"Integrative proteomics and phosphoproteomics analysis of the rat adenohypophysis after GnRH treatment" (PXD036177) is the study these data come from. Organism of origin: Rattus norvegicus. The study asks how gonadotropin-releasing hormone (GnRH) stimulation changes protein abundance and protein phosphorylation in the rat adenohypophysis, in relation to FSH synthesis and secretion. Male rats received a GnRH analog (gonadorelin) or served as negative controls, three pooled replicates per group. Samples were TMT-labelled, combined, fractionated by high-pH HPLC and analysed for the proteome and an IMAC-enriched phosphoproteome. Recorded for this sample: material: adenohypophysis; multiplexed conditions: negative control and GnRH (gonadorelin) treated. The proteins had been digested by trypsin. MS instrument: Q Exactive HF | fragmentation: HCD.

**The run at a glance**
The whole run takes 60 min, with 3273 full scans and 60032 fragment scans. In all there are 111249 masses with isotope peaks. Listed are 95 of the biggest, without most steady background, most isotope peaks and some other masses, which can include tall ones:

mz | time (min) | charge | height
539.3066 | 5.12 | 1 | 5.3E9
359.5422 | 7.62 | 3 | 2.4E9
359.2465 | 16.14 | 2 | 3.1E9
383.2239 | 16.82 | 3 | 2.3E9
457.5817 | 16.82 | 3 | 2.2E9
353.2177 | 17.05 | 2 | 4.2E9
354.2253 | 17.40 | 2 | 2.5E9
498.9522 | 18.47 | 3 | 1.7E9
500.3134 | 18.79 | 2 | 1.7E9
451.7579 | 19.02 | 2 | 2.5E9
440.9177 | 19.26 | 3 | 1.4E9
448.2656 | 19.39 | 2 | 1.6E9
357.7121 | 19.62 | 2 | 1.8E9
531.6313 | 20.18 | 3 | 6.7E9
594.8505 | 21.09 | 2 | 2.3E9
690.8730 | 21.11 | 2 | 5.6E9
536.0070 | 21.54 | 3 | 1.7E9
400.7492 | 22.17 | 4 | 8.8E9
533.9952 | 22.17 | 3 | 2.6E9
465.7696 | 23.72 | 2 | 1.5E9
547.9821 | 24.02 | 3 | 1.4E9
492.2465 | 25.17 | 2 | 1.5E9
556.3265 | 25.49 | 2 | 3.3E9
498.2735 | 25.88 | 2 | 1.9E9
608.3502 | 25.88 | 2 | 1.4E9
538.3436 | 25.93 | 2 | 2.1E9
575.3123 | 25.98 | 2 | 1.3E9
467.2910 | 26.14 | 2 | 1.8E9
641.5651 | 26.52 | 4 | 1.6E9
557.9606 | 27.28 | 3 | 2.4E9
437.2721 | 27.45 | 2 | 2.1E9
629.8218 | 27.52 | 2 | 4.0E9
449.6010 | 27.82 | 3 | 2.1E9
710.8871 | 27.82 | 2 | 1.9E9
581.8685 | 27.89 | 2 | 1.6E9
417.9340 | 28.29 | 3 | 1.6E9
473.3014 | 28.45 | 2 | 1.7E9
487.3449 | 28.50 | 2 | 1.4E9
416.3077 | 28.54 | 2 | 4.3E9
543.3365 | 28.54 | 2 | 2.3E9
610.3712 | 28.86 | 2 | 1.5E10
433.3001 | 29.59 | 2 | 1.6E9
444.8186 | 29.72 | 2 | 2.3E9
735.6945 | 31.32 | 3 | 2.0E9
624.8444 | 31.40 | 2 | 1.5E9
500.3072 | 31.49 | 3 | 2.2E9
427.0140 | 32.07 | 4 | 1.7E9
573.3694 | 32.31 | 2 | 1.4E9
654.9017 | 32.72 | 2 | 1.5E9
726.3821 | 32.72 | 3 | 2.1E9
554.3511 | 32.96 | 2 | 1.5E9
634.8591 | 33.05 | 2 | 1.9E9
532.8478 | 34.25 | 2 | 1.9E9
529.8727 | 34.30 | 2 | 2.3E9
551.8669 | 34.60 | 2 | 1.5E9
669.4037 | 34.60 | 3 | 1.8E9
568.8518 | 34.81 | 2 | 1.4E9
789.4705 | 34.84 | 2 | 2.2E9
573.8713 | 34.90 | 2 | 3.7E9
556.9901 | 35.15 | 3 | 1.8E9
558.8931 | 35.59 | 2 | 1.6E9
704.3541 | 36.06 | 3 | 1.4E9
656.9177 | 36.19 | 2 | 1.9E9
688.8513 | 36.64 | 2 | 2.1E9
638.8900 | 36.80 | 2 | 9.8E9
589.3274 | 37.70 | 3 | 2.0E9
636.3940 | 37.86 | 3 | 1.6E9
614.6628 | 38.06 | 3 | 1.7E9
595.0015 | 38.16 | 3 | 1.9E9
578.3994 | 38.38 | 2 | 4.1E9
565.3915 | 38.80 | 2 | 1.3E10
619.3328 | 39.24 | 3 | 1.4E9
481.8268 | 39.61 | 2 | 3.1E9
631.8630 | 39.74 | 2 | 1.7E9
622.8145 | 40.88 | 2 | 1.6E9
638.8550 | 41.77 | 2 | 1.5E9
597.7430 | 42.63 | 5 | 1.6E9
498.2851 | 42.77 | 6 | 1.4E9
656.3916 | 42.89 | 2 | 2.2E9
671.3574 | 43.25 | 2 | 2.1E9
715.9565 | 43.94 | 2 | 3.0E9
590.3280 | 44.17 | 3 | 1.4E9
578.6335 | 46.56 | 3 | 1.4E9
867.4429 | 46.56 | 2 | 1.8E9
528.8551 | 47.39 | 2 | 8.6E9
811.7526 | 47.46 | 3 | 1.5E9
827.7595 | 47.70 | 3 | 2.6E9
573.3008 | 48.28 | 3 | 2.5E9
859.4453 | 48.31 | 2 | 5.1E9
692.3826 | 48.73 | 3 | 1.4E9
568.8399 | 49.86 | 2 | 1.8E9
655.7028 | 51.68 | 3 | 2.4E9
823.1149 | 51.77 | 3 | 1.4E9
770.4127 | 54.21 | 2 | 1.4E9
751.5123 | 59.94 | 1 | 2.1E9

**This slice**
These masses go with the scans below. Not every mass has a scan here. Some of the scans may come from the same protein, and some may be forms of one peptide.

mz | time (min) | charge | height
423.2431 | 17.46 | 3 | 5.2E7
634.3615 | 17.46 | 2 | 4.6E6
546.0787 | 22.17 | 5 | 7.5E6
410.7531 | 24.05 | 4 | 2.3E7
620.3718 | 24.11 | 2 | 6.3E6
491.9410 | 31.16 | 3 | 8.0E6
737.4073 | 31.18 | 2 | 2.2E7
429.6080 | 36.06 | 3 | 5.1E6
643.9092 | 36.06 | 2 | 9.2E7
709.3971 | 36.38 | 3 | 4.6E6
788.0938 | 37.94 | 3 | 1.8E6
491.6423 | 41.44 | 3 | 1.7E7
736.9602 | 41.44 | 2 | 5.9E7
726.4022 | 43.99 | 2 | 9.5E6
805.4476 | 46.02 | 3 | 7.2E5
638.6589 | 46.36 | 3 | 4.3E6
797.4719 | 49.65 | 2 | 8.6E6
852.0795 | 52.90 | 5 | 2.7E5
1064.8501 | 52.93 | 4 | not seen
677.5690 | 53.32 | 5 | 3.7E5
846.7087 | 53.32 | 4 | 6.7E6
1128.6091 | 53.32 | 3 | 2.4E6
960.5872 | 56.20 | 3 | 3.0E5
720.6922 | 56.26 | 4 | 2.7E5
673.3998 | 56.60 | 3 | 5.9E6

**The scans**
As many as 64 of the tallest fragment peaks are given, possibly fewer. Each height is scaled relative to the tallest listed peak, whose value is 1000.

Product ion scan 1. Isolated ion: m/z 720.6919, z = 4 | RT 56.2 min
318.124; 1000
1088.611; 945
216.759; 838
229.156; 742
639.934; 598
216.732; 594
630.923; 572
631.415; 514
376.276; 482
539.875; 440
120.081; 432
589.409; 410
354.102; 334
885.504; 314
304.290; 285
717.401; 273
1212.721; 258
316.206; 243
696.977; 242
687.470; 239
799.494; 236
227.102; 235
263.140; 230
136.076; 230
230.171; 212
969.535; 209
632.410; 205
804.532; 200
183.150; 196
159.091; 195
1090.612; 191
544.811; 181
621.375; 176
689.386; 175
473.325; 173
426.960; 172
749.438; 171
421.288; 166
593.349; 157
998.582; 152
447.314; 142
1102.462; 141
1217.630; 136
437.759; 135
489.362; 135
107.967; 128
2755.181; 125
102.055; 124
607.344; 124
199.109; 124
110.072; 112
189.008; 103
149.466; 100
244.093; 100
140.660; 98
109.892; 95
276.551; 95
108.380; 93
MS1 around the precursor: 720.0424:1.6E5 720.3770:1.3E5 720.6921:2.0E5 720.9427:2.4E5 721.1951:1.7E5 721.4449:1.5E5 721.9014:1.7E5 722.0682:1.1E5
Fragment assignments: [(102.055, "Imm-E"), (136.076, "Imm-Y"), (230.171, "cleaved tag"), (539.875, "b6^2"), (544.811, "y9^2"), (589.409, "b7^2"), (621.375, "y5"), (630.923, "b8-H2O^2"), (631.415, "b8-NH3^2"), (639.934, "b8^2"), (687.470, "b9-H2O^2"), (749.438, "y6"), (1088.611, "y9")]
Candidate sequences:
  [TMT6plex]-K[TMT6plex]LAPPLVTLLSAEPELQYVALR 90%
From: a variant or close relative of AP-1 complex subunit beta-1 (Ap1b1, P52303)

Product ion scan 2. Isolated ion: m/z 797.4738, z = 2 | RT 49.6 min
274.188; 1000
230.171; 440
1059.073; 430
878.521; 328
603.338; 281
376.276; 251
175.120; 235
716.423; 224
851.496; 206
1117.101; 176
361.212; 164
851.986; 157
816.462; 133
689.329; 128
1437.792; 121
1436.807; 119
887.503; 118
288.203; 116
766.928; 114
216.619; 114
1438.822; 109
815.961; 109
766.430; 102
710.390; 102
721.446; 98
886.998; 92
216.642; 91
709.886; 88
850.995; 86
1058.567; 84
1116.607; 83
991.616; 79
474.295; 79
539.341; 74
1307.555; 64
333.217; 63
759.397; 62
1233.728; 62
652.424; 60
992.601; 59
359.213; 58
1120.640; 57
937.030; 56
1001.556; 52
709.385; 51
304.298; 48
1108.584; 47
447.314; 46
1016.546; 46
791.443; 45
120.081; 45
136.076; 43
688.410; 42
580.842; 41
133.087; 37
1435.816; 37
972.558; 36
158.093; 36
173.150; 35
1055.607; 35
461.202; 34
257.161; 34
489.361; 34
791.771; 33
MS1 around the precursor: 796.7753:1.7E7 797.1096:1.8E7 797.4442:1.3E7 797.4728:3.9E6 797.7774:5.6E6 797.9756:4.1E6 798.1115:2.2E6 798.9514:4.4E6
Fragment assignments: [(136.076, "Imm-Y"), (230.171, "cleaved tag"), (333.217, "a1"), (361.212, "b1"), (376.276, "y1"), (474.295, "b2"), (539.341, "y2"), (603.338, "b3"), (652.424, "y3"), (716.423, "b4"), (878.521, "y5"), (1055.607, "b7"), (1120.640, "y7"), (1233.728, "y8")]
Candidate sequences:
  [TMT6plex]-MLELPELYK[TMT6plex] 99%
From: CST complex subunit STN1 (Stn1, Q6AYD2)

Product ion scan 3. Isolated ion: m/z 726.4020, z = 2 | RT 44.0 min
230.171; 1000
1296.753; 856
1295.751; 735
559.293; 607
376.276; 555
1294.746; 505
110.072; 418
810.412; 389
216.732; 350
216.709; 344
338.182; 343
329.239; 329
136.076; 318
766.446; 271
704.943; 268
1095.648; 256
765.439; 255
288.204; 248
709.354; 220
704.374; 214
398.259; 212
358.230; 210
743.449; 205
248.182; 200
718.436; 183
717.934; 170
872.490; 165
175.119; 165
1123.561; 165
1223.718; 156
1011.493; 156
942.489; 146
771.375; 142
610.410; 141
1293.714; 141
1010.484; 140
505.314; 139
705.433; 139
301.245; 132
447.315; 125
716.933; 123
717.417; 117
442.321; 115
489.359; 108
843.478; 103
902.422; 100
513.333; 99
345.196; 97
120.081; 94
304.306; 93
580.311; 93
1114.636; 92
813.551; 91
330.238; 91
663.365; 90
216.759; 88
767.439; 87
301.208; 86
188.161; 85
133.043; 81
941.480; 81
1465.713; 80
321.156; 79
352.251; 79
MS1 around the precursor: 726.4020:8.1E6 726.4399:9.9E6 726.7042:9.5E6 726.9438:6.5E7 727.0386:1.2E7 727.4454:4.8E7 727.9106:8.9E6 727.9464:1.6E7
Fragment assignments: [(136.076, "Imm-Y"), (175.119, "y1"), (230.171, "cleaved tag"), (301.245, "a1"), (321.156, "y2-NH3"), (329.239, "b1"), (338.182, "y2"), (442.321, "b2"), (580.311, "y4"), (610.410, "b4-H2O"), (709.354, "y5"), (743.449, "b5"), (872.490, "b6"), (1010.484, "y8"), (1011.493, "y8 13C"), (1114.636, "b8"), (1123.561, "y9")]
Candidate sequences:
  [TMT6plex]-VISVDELEYR 99%
From: Eukaryotic translation initiation factor 4E nuclear import factor 1 (Eif4enif1, A0A8I6A9M0)

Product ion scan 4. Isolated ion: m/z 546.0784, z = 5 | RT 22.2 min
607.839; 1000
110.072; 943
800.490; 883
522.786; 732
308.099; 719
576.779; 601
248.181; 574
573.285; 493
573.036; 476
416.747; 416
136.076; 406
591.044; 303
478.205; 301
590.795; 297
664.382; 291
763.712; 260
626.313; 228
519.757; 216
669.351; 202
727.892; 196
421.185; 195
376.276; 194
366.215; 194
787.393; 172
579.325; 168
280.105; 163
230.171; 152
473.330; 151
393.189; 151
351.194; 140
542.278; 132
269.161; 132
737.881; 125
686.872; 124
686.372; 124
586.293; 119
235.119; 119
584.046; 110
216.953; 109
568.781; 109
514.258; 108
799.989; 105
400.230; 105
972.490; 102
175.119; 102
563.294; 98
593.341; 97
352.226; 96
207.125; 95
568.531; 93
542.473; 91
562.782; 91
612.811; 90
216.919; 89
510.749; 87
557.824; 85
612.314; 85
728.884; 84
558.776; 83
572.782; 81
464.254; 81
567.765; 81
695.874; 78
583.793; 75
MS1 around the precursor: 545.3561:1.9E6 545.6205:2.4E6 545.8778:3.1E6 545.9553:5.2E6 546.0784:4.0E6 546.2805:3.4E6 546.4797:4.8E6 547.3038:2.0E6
Fragment assignments: -
Candidate sequences: no confident match

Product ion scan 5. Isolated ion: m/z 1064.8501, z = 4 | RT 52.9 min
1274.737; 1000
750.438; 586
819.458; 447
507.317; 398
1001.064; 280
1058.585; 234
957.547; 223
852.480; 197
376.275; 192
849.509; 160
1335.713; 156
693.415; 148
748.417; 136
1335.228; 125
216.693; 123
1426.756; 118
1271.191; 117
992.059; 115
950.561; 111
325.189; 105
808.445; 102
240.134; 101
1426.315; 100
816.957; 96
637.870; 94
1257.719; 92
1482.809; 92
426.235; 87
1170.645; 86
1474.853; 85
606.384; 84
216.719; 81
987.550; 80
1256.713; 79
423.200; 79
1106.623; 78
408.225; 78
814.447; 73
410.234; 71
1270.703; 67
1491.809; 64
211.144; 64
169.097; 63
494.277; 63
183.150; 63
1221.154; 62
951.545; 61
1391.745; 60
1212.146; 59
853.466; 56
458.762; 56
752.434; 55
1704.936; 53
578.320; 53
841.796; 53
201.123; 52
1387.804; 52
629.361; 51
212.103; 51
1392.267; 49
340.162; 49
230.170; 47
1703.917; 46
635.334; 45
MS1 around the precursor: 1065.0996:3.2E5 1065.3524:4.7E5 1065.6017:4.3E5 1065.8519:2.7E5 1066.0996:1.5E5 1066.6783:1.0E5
Fragment assignments: [(169.097, "int. AP"), (183.150, "int. PL-CO"), (201.123, "int. LS"), (211.144, "int. PL"), (212.103, "int. PN"), (230.170, "cleaved tag"), (240.134, "int. APA"), (325.189, "int. PLN"), (340.162, "int. PNQ"), (376.275, "y1"), (426.235, "int. PLNT"), (507.317, "y2"), (578.320, "b3"), (606.384, "y3"), (629.361, "y10-NH3^2"), (635.334, "b4"), (637.870, "y10^2"), (693.415, "y4"), (748.417, "b5"), (750.438, "y5"), (808.445, "b14-NH3^2"), (816.957, "b14^2"), (819.458, "b6"), (849.509, "y6"), (852.480, "b15^2"), (950.561, "y7"), (957.547, "b17^2"), (987.550, "b8"), (992.059, "b18-H2O^2"), (1001.064, "b18^2"), (1058.585, "b9"), (1106.623, "b20^2"), (1170.645, "b21^2"), (1212.146, "b22-H2O^2"), (1221.154, "b22^2"), (1256.713, "y10-H2O"), (1257.719, "y10-NH3"), (1270.703, "b23^2"), (1274.737, "y10"), (1335.228, "b24^2"), (1387.804, "y11"), (1391.745, "b25^2"), (1426.756, "b26-NH3^2"), (1474.853, "y12"), (1482.809, "b27-H2O^2"), (1491.809, "b27^2"), (1703.917, "b15")]
Candidate sequences:
  [TMT6plex]-NSFGLAPAAPLQVHAPLSPNQTVEISLPLNTVGSVMK[TMT6plex] 99%
From: AP-1 complex subunit beta-1 (Ap1b1, P52303)

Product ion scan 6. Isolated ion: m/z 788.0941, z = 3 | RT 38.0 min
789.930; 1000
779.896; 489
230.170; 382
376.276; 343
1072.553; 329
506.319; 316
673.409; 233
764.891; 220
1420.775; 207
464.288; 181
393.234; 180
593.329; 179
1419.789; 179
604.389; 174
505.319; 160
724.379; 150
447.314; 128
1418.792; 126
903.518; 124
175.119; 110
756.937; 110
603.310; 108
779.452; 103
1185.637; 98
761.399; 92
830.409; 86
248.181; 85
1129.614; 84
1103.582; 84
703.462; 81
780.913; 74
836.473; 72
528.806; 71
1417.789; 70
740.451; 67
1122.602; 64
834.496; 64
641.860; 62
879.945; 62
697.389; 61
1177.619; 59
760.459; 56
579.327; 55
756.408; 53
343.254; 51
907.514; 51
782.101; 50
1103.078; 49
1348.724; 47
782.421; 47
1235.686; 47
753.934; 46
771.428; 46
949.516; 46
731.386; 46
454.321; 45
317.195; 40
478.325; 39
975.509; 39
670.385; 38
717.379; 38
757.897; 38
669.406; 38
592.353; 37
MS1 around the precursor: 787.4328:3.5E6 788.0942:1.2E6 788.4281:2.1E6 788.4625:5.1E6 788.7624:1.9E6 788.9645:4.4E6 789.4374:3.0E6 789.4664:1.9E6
Fragment assignments: [(230.170, "cleaved tag"), (376.276, "y1"), (464.288, "b4^2"), (505.319, "y2"), (528.806, "b5^2"), (593.329, "b6^2"), (604.389, "y3"), (641.860, "b7^2"), (703.462, "y4"), (764.891, "b9^2"), (782.421, "precursor-NH3^3"), (830.409, "b10^2"), (834.496, "y5"), (879.945, "b11^2"), (949.516, "y6"), (1177.619, "y8")]
Candidate sequences:
  [TMT6plex]-K[TMT6plex]QPDEEPMDMVVEK[TMT6plex] 99%
From: Protein O-GlcNAcase (Oga, Q8VIJ5)

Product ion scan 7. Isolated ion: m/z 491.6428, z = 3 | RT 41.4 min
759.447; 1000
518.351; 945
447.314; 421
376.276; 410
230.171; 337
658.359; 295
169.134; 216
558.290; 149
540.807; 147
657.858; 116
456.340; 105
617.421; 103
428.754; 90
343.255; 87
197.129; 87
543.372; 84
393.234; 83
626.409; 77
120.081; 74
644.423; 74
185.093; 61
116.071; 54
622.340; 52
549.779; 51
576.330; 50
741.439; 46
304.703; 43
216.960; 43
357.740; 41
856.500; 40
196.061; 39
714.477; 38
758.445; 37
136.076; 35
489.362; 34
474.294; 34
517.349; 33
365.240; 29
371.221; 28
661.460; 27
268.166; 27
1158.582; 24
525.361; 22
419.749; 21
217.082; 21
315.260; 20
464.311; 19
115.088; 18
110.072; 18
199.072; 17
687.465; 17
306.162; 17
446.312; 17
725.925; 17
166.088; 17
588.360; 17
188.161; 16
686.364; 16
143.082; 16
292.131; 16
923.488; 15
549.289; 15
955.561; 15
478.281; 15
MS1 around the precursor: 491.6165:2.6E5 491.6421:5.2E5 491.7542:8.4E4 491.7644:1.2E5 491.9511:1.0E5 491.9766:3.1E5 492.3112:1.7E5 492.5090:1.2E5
Fragment assignments: [(115.088, "int. AA-CO"), (143.082, "int. AA"), (169.134, "int. PV-CO"), (197.129, "int. PV"), (199.072, "int. TD-H2O"), (217.082, "int. TD"), (230.171, "cleaved tag"), (268.166, "int. PVA"), (315.260, "a1"), (343.255, "b1"), (357.740, "y5^2"), (376.276, "y1"), (447.314, "y2"), (456.340, "b2"), (518.351, "y3"), (525.361, "b3-H2O"), (543.372, "b3"), (617.421, "y4"), (626.409, "b4-H2O"), (644.423, "b4"), (714.477, "y5"), (741.439, "b5-H2O"), (759.447, "b5"), (856.500, "b6"), (955.561, "b7")]
Candidate sequences:
  [TMT6plex]-LLSTDPVAAK[TMT6plex] 99%
From: AP-1 complex subunit beta-1 (Ap1b1, P52303)

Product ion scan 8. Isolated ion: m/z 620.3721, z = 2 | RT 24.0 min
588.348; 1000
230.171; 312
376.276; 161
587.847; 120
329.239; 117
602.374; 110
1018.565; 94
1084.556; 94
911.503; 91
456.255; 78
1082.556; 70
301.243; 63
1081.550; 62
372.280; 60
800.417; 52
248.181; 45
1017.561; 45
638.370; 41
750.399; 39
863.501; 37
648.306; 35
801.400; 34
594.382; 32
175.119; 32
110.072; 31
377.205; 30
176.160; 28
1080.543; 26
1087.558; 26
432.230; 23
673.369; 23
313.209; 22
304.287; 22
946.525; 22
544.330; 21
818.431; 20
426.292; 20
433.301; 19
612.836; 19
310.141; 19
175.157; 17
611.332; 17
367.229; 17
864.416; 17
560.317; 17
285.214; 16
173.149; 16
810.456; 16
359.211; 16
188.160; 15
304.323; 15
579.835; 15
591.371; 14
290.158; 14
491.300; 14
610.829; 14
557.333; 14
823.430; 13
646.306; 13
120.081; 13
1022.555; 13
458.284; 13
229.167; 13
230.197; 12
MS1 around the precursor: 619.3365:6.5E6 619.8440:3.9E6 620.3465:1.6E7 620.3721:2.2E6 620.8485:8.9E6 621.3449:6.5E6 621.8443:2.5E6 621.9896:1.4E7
Fragment assignments: [(230.171, "cleaved tag"), (301.243, "a1"), (329.239, "b1"), (376.276, "y1"), (426.292, "b2"), (456.255, "y6^2"), (602.374, "y3"), (638.370, "b4"), (911.503, "y6")]
Candidate sequences:
  [TMT6plex]-VPPDPEK[TMT6plex] 75%
From: Sorting nexin-4 (Snx4, A0A8I6AAD8), if the peptide is right

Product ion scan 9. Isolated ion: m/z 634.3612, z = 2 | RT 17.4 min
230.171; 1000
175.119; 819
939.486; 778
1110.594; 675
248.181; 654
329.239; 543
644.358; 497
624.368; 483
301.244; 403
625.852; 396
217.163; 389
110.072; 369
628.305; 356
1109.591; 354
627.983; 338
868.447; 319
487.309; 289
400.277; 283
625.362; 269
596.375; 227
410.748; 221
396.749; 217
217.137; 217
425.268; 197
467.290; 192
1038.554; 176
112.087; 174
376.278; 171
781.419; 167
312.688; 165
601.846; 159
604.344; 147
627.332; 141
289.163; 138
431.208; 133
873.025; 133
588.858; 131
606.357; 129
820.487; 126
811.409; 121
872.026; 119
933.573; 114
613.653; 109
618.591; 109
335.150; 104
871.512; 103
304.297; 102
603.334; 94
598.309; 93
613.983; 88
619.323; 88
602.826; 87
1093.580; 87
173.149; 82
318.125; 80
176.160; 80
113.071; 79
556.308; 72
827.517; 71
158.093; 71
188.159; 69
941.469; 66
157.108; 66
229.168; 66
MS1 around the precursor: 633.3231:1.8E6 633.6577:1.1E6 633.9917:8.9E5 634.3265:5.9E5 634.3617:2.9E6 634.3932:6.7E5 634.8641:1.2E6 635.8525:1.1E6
Fragment assignments: [(110.072, "Imm-H"), (112.087, "Imm-R-NH3"), (157.108, "y1-H2O"), (158.093, "y1-NH3"), (175.119, "y1"), (230.171, "cleaved tag"), (301.244, "a1"), (312.688, "b4^2"), (318.125, "y2-NH3"), (329.239, "b1"), (335.150, "y2"), (400.277, "b2"), (410.748, "b6^2"), (431.208, "y3-NH3"), (467.290, "b7^2"), (487.309, "b3"), (596.375, "a4"), (606.357, "b4-H2O"), (624.368, "b4"), (625.362, "precursor-H2O^2"), (625.852, "precursor-NH3^2"), (627.332, "y5-NH3"), (644.358, "y5"), (781.419, "y6"), (820.487, "b6"), (868.447, "y7"), (933.573, "b7"), (939.486, "y8")]
Candidate sequences:
  [TMT6plex]-VASHPVLC[Carbamidomethyl]R 99%
From: Sorting nexin-4 (Snx4, A0A8I6AAD8)

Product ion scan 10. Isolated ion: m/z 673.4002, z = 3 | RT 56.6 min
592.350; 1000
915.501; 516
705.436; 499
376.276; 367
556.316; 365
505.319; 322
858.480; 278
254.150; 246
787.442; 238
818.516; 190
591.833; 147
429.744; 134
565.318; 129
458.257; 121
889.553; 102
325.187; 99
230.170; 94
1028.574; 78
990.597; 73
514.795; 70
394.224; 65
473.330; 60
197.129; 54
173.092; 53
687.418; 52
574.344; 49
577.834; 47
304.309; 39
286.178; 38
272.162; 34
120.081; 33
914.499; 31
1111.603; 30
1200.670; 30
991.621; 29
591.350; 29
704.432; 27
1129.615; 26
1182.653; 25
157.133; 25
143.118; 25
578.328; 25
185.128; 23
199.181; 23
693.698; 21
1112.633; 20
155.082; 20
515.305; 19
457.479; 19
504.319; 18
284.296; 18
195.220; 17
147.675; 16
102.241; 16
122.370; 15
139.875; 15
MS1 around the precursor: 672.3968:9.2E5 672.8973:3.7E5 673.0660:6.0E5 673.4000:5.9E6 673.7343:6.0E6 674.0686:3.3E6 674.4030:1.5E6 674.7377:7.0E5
Fragment assignments: [(155.082, "int. TA-H2O"), (157.133, "int. LA-CO"), (173.092, "int. TA"), (185.128, "int. LA"), (230.170, "cleaved tag"), (254.150, "int. GLT-H2O"), (272.162, "int. GLT"), (286.178, "int. LTA"), (376.276, "y1"), (505.319, "y2"), (574.344, "y3-H2O"), (592.350, "y3"), (687.418, "y4-H2O"), (705.436, "y4"), (787.442, "b5"), (818.516, "y5"), (858.480, "b6"), (889.553, "y6"), (915.501, "b7"), (990.597, "y7"), (1028.574, "b8"), (1182.653, "b10-H2O"), (1200.670, "b10")]
Candidate sequences:
  [TMT6plex]-DTLDLAGLTALLSEK[TMT6plex] 99%
From: CST complex subunit STN1 (Stn1, Q6AYD2)

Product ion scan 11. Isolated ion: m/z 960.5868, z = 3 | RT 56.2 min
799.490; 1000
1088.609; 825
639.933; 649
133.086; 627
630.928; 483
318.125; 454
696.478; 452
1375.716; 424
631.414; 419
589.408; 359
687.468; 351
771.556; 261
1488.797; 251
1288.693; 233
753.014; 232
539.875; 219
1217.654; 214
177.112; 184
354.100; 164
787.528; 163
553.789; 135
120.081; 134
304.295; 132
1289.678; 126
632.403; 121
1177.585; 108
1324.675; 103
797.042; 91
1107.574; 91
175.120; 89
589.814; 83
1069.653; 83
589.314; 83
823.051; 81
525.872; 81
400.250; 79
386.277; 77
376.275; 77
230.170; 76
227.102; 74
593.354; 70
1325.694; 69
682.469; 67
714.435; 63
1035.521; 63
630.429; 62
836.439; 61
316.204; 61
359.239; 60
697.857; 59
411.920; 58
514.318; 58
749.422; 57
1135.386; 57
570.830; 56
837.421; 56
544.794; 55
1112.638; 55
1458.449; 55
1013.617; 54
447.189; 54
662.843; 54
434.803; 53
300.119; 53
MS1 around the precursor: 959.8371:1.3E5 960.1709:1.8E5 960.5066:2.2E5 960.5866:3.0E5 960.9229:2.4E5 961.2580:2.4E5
The same neutral mass as scan 1, in a different charge state and at about the same time. The peaks in common include that scan's b6^2, b7^2, b8^2, y6 and y9.
Fragment assignments: [(175.120, "y1"), (227.102, "int. EP"), (230.170, "cleaved tag"), (359.239, "y3"), (386.277, "b3^2"), (434.803, "b4^2"), (539.875, "b6^2"), (589.408, "b7^2"), (630.928, "b8-H2O^2"), (631.414, "b8-NH3^2"), (639.933, "b8^2"), (687.468, "b9-H2O^2"), (696.478, "b9^2"), (749.422, "y6"), (753.014, "b10^2"), (771.556, "b3"), (787.528, "b11-H2O^2"), (823.051, "b12-H2O^2"), (1088.609, "y9"), (1217.654, "y10"), (1288.693, "y11"), (1375.716, "y12"), (1488.797, "y13")]
Candidate sequences:
  [TMT6plex]-K[TMT6plex]LAPPLVTLLSAEPELQYVALR 99%
From: a variant or close relative of AP-1 complex subunit beta-1 (Ap1b1, P52303)

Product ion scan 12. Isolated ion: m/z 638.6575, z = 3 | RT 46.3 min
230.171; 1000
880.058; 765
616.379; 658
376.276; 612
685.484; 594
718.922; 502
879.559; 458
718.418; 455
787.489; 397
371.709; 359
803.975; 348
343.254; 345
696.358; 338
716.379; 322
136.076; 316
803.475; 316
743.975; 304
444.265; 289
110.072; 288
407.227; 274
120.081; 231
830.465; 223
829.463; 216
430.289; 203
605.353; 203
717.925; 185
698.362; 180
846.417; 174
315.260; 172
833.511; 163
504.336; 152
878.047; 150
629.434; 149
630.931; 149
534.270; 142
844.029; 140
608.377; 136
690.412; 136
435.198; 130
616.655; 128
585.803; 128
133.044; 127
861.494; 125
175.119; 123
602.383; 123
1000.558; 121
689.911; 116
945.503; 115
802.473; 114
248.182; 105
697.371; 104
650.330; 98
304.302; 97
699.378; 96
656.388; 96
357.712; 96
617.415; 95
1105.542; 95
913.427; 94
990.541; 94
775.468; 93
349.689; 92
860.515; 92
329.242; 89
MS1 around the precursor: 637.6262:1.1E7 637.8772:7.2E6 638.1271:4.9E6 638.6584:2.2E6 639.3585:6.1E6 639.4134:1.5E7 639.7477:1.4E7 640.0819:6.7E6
Fragment assignments: [(110.072, "Imm-H"), (133.044, "Imm-C(cam)"), (175.119, "y1"), (230.171, "cleaved tag"), (616.379, "b3"), (696.358, "y5"), (846.417, "b5"), (945.503, "b6"), (1105.542, "b7")]
Candidate sequences:
  [TMT6plex]-C[Carbamidomethyl]ILDDVC[Carbamidomethyl]IPHTWR 90%
From: CD320 antigen (Cd320, Q5HZW5)

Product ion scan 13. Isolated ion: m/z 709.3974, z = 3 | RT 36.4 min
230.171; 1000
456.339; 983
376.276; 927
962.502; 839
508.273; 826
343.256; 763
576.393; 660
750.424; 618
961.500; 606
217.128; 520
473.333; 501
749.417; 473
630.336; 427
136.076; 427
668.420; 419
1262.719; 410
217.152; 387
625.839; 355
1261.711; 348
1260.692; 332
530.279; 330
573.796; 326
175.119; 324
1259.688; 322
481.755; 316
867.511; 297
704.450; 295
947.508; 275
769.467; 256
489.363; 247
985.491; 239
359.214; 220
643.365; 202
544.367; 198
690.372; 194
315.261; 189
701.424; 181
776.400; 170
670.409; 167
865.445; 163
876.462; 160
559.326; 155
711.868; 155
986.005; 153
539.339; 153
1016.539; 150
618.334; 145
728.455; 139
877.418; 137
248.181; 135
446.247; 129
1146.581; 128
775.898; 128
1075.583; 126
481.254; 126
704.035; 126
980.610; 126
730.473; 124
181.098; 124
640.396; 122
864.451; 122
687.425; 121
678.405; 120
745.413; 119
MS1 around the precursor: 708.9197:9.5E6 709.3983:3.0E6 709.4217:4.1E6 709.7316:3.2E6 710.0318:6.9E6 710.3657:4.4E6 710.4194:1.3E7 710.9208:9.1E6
Fragment assignments: [(136.076, "Imm-Y"), (230.171, "cleaved tag"), (376.276, "y1"), (489.363, "y2"), (508.273, "b7^2"), (573.796, "b8^2"), (576.393, "y3"), (630.336, "b9^2"), (687.425, "y4-NH3"), (704.450, "y4"), (711.868, "b10^2"), (775.898, "b11^2"), (776.400, "b11^2 13C"), (867.511, "y5"), (1146.581, "b8")]
Candidate sequences:
  [TMT6plex]-RTVEGQDMLYQSLK[TMT6plex] 99%
From: AP-1 complex subunit beta-1 (Ap1b1, P52303)

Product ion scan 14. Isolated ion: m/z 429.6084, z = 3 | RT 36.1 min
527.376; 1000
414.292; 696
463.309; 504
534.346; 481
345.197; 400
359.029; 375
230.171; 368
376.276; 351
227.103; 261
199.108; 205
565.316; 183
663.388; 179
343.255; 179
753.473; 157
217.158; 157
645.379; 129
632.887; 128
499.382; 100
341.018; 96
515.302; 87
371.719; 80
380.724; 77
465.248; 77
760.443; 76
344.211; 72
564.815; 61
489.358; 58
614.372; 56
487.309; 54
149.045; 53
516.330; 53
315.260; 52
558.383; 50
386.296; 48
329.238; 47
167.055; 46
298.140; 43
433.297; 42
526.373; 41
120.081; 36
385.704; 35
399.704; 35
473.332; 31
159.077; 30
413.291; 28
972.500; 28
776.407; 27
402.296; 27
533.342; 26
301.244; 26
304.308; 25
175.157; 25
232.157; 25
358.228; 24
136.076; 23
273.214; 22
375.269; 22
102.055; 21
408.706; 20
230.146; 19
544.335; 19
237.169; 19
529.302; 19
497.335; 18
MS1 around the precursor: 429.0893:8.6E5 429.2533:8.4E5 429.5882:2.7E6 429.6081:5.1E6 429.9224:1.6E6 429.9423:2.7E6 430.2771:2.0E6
Fragment assignments: [(102.055, "Imm-E"), (159.077, "int. AS"), (199.108, "int. PE-CO"), (227.103, "int. PE"), (230.171, "cleaved tag"), (232.157, "y2^2"), (298.140, "int. PEA"), (315.260, "a1"), (343.255, "b1"), (371.719, "y5-H2O^2"), (376.276, "y1"), (380.724, "y5^2"), (386.296, "a2"), (414.292, "b2"), (463.309, "y2"), (499.382, "a3"), (516.330, "y3-H2O"), (527.376, "b3"), (534.346, "y3"), (645.379, "y4-H2O"), (663.388, "y4"), (753.473, "b5"), (760.443, "y5")]
Candidate sequences:
  [TMT6plex]-IAIPEASK[TMT6plex] 99%
From: Dynactin 3-like 1 (Dctn3, D4A1B8)

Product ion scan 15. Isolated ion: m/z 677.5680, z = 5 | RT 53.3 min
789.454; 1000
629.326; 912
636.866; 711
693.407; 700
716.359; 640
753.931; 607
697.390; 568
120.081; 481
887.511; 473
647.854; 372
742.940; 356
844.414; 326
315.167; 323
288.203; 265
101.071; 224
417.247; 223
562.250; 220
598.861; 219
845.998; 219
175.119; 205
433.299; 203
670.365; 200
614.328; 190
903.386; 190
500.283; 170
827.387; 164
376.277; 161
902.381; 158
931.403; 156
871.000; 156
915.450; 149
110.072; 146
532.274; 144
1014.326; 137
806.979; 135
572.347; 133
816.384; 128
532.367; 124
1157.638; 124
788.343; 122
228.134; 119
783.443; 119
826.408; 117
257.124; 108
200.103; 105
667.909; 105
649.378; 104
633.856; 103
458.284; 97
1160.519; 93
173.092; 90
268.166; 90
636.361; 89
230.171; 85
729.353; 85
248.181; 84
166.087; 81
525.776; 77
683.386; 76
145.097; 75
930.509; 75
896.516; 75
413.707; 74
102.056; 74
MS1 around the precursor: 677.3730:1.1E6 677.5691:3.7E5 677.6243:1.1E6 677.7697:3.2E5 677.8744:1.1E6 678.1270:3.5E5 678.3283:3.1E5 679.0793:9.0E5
Fragment assignments: [(101.071, "Imm-Q"), (102.056, "Imm-E"), (175.119, "y1"), (230.171, "cleaved tag"), (288.203, "y2"), (500.283, "y4"), (572.347, "b6^2"), (614.328, "y5"), (636.866, "b7^2"), (693.407, "b8^2"), (729.353, "y6"), (742.940, "b9^2"), (816.384, "y7"), (871.000, "b11^2"), (1160.519, "y10")]
Candidate sequences:
  [TMT6plex]-K[TMT6plex]PTETQELVQQVLSLATQDSDNPDLR 98%
From: AP-1 complex subunit beta-1 (Ap1b1, P52303)
Probable co-eluting peptide: [TMT6plex]-EVPDLFLNHVLALTAQSPDIER (4+), giving y3 417.247, b2 458.284, y4 532.274, y5 629.326, b4 670.365, y6 716.359, b5 783.443, y7 844.414, y8 915.450, b6 930.509, b8 1157.638

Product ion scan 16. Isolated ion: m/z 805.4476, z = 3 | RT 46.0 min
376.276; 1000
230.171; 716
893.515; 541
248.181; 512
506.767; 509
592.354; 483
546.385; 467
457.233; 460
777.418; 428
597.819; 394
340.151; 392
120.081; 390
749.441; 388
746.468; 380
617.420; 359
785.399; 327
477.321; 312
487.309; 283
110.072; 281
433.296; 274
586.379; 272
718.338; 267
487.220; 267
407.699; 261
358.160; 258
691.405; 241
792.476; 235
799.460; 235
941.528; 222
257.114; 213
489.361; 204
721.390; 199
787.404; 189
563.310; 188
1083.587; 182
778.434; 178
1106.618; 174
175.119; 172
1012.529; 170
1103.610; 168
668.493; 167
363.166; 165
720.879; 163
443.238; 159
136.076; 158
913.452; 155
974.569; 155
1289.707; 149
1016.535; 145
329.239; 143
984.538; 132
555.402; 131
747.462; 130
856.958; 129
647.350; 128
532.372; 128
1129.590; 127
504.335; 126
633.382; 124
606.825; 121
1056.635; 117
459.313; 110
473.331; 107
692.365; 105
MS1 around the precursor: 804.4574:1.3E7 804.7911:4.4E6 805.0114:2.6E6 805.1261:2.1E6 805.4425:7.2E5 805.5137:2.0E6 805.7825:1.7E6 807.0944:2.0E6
Fragment assignments: [(110.072, "Imm-H"), (230.171, "cleaved tag"), (340.151, "int. VEE-H2O"), (358.160, "int. VEE"), (376.276, "y1"), (407.699, "b6^2"), (457.233, "b7^2"), (489.361, "y2"), (506.767, "b8^2"), (546.385, "y3"), (563.310, "b9^2"), (597.819, "b10-H2O^2"), (606.825, "b10^2"), (617.420, "y4"), (647.350, "b11-H2O^2"), (720.879, "b12^2"), (746.468, "y5"), (785.399, "b13^2"), (913.452, "b7"), (941.528, "y16^2"), (974.569, "y7"), (984.538, "a8"), (1012.529, "b8"), (1103.610, "y8"), (1289.707, "y10")]
Candidate sequences:
  [TMT6plex]-ESSHSGVVLSVEEVEAGLK[TMT6plex] 99%
From: Eukaryotic translation initiation factor 4E nuclear import factor 1 (Eif4enif1, A0A8I6A9M0)

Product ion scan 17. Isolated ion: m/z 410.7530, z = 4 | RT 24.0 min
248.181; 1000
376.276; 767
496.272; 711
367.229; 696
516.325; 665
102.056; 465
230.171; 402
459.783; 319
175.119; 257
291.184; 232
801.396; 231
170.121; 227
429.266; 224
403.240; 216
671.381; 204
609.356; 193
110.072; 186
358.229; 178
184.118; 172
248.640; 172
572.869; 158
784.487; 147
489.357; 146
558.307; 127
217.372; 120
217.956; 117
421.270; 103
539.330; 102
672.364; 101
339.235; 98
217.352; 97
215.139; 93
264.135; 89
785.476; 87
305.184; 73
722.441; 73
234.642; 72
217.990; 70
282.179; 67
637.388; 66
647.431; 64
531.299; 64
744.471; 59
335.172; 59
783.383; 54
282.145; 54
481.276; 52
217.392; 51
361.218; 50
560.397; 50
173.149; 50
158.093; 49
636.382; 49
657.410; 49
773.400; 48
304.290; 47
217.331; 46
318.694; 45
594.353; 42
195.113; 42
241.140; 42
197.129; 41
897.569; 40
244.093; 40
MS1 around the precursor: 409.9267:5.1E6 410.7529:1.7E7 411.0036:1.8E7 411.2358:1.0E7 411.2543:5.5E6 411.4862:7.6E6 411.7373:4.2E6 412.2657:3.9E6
Fragment assignments: -
Candidate sequences: not identified

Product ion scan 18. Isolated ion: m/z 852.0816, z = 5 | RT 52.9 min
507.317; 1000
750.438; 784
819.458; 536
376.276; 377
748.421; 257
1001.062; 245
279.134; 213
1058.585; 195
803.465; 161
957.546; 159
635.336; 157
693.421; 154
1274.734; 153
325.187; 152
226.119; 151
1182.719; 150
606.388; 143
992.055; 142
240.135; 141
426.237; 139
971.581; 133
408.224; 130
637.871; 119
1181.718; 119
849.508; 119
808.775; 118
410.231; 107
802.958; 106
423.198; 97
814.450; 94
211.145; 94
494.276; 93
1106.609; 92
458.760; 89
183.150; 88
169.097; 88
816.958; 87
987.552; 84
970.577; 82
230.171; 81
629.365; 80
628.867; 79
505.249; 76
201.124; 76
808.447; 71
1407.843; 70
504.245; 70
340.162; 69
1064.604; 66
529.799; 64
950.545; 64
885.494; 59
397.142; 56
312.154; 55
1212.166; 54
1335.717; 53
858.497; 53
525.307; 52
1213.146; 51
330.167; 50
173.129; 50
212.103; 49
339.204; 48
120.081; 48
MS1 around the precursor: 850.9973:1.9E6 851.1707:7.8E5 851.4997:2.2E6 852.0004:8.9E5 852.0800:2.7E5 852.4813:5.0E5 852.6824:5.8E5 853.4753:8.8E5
Same neutral mass as scan 5, at another charge and at about the same time. Shared peaks include that scan's y1, y2, y3, y4, y5, y6, y10 and y10^2.
Fragment assignments: [(120.081, "Imm-F"), (169.097, "int. AP"), (173.129, "int. LS-CO"), (183.150, "int. PL-CO"), (201.124, "int. LS"), (211.145, "int. PL"), (212.103, "int. PN"), (230.171, "cleaved tag"), (240.135, "int. APA"), (312.154, "int. TVE-H2O"), (325.187, "int. PLN"), (330.167, "int. TVE"), (339.204, "int. PLQ"), (340.162, "int. PNQ"), (376.276, "y1"), (426.237, "int. PLNT"), (507.317, "y2"), (525.307, "int. PLNTV"), (606.388, "y3"), (628.867, "y10-H2O^2"), (629.365, "y10-NH3^2"), (635.336, "b4"), (637.871, "y10^2"), (693.421, "y4"), (748.421, "b5"), (750.438, "y5"), (808.447, "b14-NH3^2"), (816.958, "b14^2"), (819.458, "b6"), (849.508, "y6"), (957.546, "b17^2"), (987.552, "b8"), (992.055, "b18-H2O^2"), (1001.062, "b18^2"), (1058.585, "b9"), (1064.604, "y8"), (1106.609, "b20^2"), (1212.166, "b22-H2O^2"), (1274.734, "y10")]
Candidate sequences:
  [TMT6plex]-NSFGLAPAAPLQVHAPLSPNQTVEISLPLNTVGSVMK[TMT6plex] 99%
From: AP-1 complex subunit beta-1 (Ap1b1, P52303)

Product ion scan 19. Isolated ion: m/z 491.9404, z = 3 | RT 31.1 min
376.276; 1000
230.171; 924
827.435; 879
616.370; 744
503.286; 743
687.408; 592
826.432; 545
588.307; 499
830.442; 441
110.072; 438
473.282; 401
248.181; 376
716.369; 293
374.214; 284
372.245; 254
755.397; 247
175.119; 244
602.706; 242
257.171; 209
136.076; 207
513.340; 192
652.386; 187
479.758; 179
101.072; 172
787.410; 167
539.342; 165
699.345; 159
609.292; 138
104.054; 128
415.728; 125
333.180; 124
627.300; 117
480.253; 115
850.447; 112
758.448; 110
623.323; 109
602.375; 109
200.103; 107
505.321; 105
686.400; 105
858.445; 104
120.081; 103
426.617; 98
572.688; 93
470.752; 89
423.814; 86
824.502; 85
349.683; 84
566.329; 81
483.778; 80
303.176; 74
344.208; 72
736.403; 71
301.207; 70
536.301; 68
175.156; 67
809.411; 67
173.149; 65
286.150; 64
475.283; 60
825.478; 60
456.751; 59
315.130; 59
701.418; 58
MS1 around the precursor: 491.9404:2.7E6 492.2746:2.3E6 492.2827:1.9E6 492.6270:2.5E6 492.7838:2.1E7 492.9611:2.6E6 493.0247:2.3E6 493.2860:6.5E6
Fragment assignments: [(101.072, "Imm-Q"), (104.054, "Imm-M"), (175.119, "y1"), (230.171, "cleaved tag"), (286.150, "y2-NH3"), (301.207, "b1"), (303.176, "y2"), (315.130, "int. AQD"), (349.683, "y6-H2O^2"), (372.245, "b2"), (374.214, "y3"), (473.282, "y4"), (503.286, "b3"), (588.307, "y5"), (616.370, "b4"), (687.408, "b5"), (699.345, "y6-NH3"), (716.369, "y6"), (758.448, "b6"), (787.410, "y7"), (858.445, "y8")]
Candidate sequences:
  [TMT6plex]-AAMLAAQDVAQR 99%
From: Small ribosomal subunit protein uS11 (Rps14, P13471)

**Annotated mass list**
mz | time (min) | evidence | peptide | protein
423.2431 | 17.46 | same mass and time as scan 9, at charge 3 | [TMT6plex]-VASHPVLC[Carbamidomethyl]R | Snx4
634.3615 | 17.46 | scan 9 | [TMT6plex]-VASHPVLC[Carbamidomethyl]R | Snx4
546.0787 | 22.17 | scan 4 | not assigned | -
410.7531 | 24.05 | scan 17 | not assigned | -
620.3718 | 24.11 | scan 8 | [TMT6plex]-VPPDPEK[TMT6plex] (uncertain) | Snx4, if the peptide is right
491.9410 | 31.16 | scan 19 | [TMT6plex]-AAMLAAQDVAQR | Rps14
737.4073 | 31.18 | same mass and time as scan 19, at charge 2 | [TMT6plex]-AAMLAAQDVAQR | Rps14
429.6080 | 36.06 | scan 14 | [TMT6plex]-IAIPEASK[TMT6plex] | Dctn3
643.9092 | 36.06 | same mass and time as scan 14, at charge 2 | [TMT6plex]-IAIPEASK[TMT6plex] | Dctn3
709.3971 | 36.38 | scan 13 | [TMT6plex]-RTVEGQDMLYQSLK[TMT6plex] | Ap1b1
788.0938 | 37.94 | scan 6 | [TMT6plex]-K[TMT6plex]QPDEEPMDMVVEK[TMT6plex] | Oga
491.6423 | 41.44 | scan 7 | [TMT6plex]-LLSTDPVAAK[TMT6plex] | Ap1b1
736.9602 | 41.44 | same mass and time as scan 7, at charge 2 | [TMT6plex]-LLSTDPVAAK[TMT6plex] | Ap1b1
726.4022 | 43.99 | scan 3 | [TMT6plex]-VISVDELEYR | Eif4enif1
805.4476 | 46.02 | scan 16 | [TMT6plex]-ESSHSGVVLSVEEVEAGLK[TMT6plex] | Eif4enif1
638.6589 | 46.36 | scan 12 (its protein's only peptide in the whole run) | [TMT6plex]-C[Carbamidomethyl]ILDDVC[Carbamidomethyl]IPHTWR | Cd320 (rests on one peptide)
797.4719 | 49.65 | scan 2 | [TMT6plex]-MLELPELYK[TMT6plex] | Stn1
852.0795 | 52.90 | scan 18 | [TMT6plex]-NSFGLAPAAPLQVHAPLSPNQTVEISLPLNTVGSVMK[TMT6plex] | Ap1b1
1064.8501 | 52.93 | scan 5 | [TMT6plex]-NSFGLAPAAPLQVHAPLSPNQTVEISLPLNTVGSVMK[TMT6plex] | Ap1b1
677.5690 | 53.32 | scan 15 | [TMT6plex]-K[TMT6plex]PTETQELVQQVLSLATQDSDNPDLR | Ap1b1
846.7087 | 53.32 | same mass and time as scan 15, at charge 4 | [TMT6plex]-K[TMT6plex]PTETQELVQQVLSLATQDSDNPDLR | Ap1b1
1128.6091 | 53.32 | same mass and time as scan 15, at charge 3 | [TMT6plex]-K[TMT6plex]PTETQELVQQVLSLATQDSDNPDLR | Ap1b1
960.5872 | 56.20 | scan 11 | [TMT6plex]-K[TMT6plex]LAPPLVTLLSAEPELQYVALR | a variant or close relative of Ap1b1
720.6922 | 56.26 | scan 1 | [TMT6plex]-K[TMT6plex]LAPPLVTLLSAEPELQYVALR | a variant or close relative of Ap1b1
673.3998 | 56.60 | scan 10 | [TMT6plex]-DTLDLAGLTALLSEK[TMT6plex] | Stn1

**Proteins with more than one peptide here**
- Scans 1, 5, 7, 11, 13, 15 and 18: 5 peptides of AP-1 complex subunit beta-1 (Ap1b1, P52303) or of its close relatives.
- Scans 2 and 10: 2 peptides of CST complex subunit STN1 (Stn1, Q6AYD2). These scans cover residues 177-185 and 207-221 of its 408 residues.
- Scans 3 and 16: 2 peptides of Eukaryotic translation initiation factor 4E nuclear import factor 1 (Eif4enif1, A0A8I6A9M0). These scans cover residues 444-462 and 994-1003 of its 1004 residues.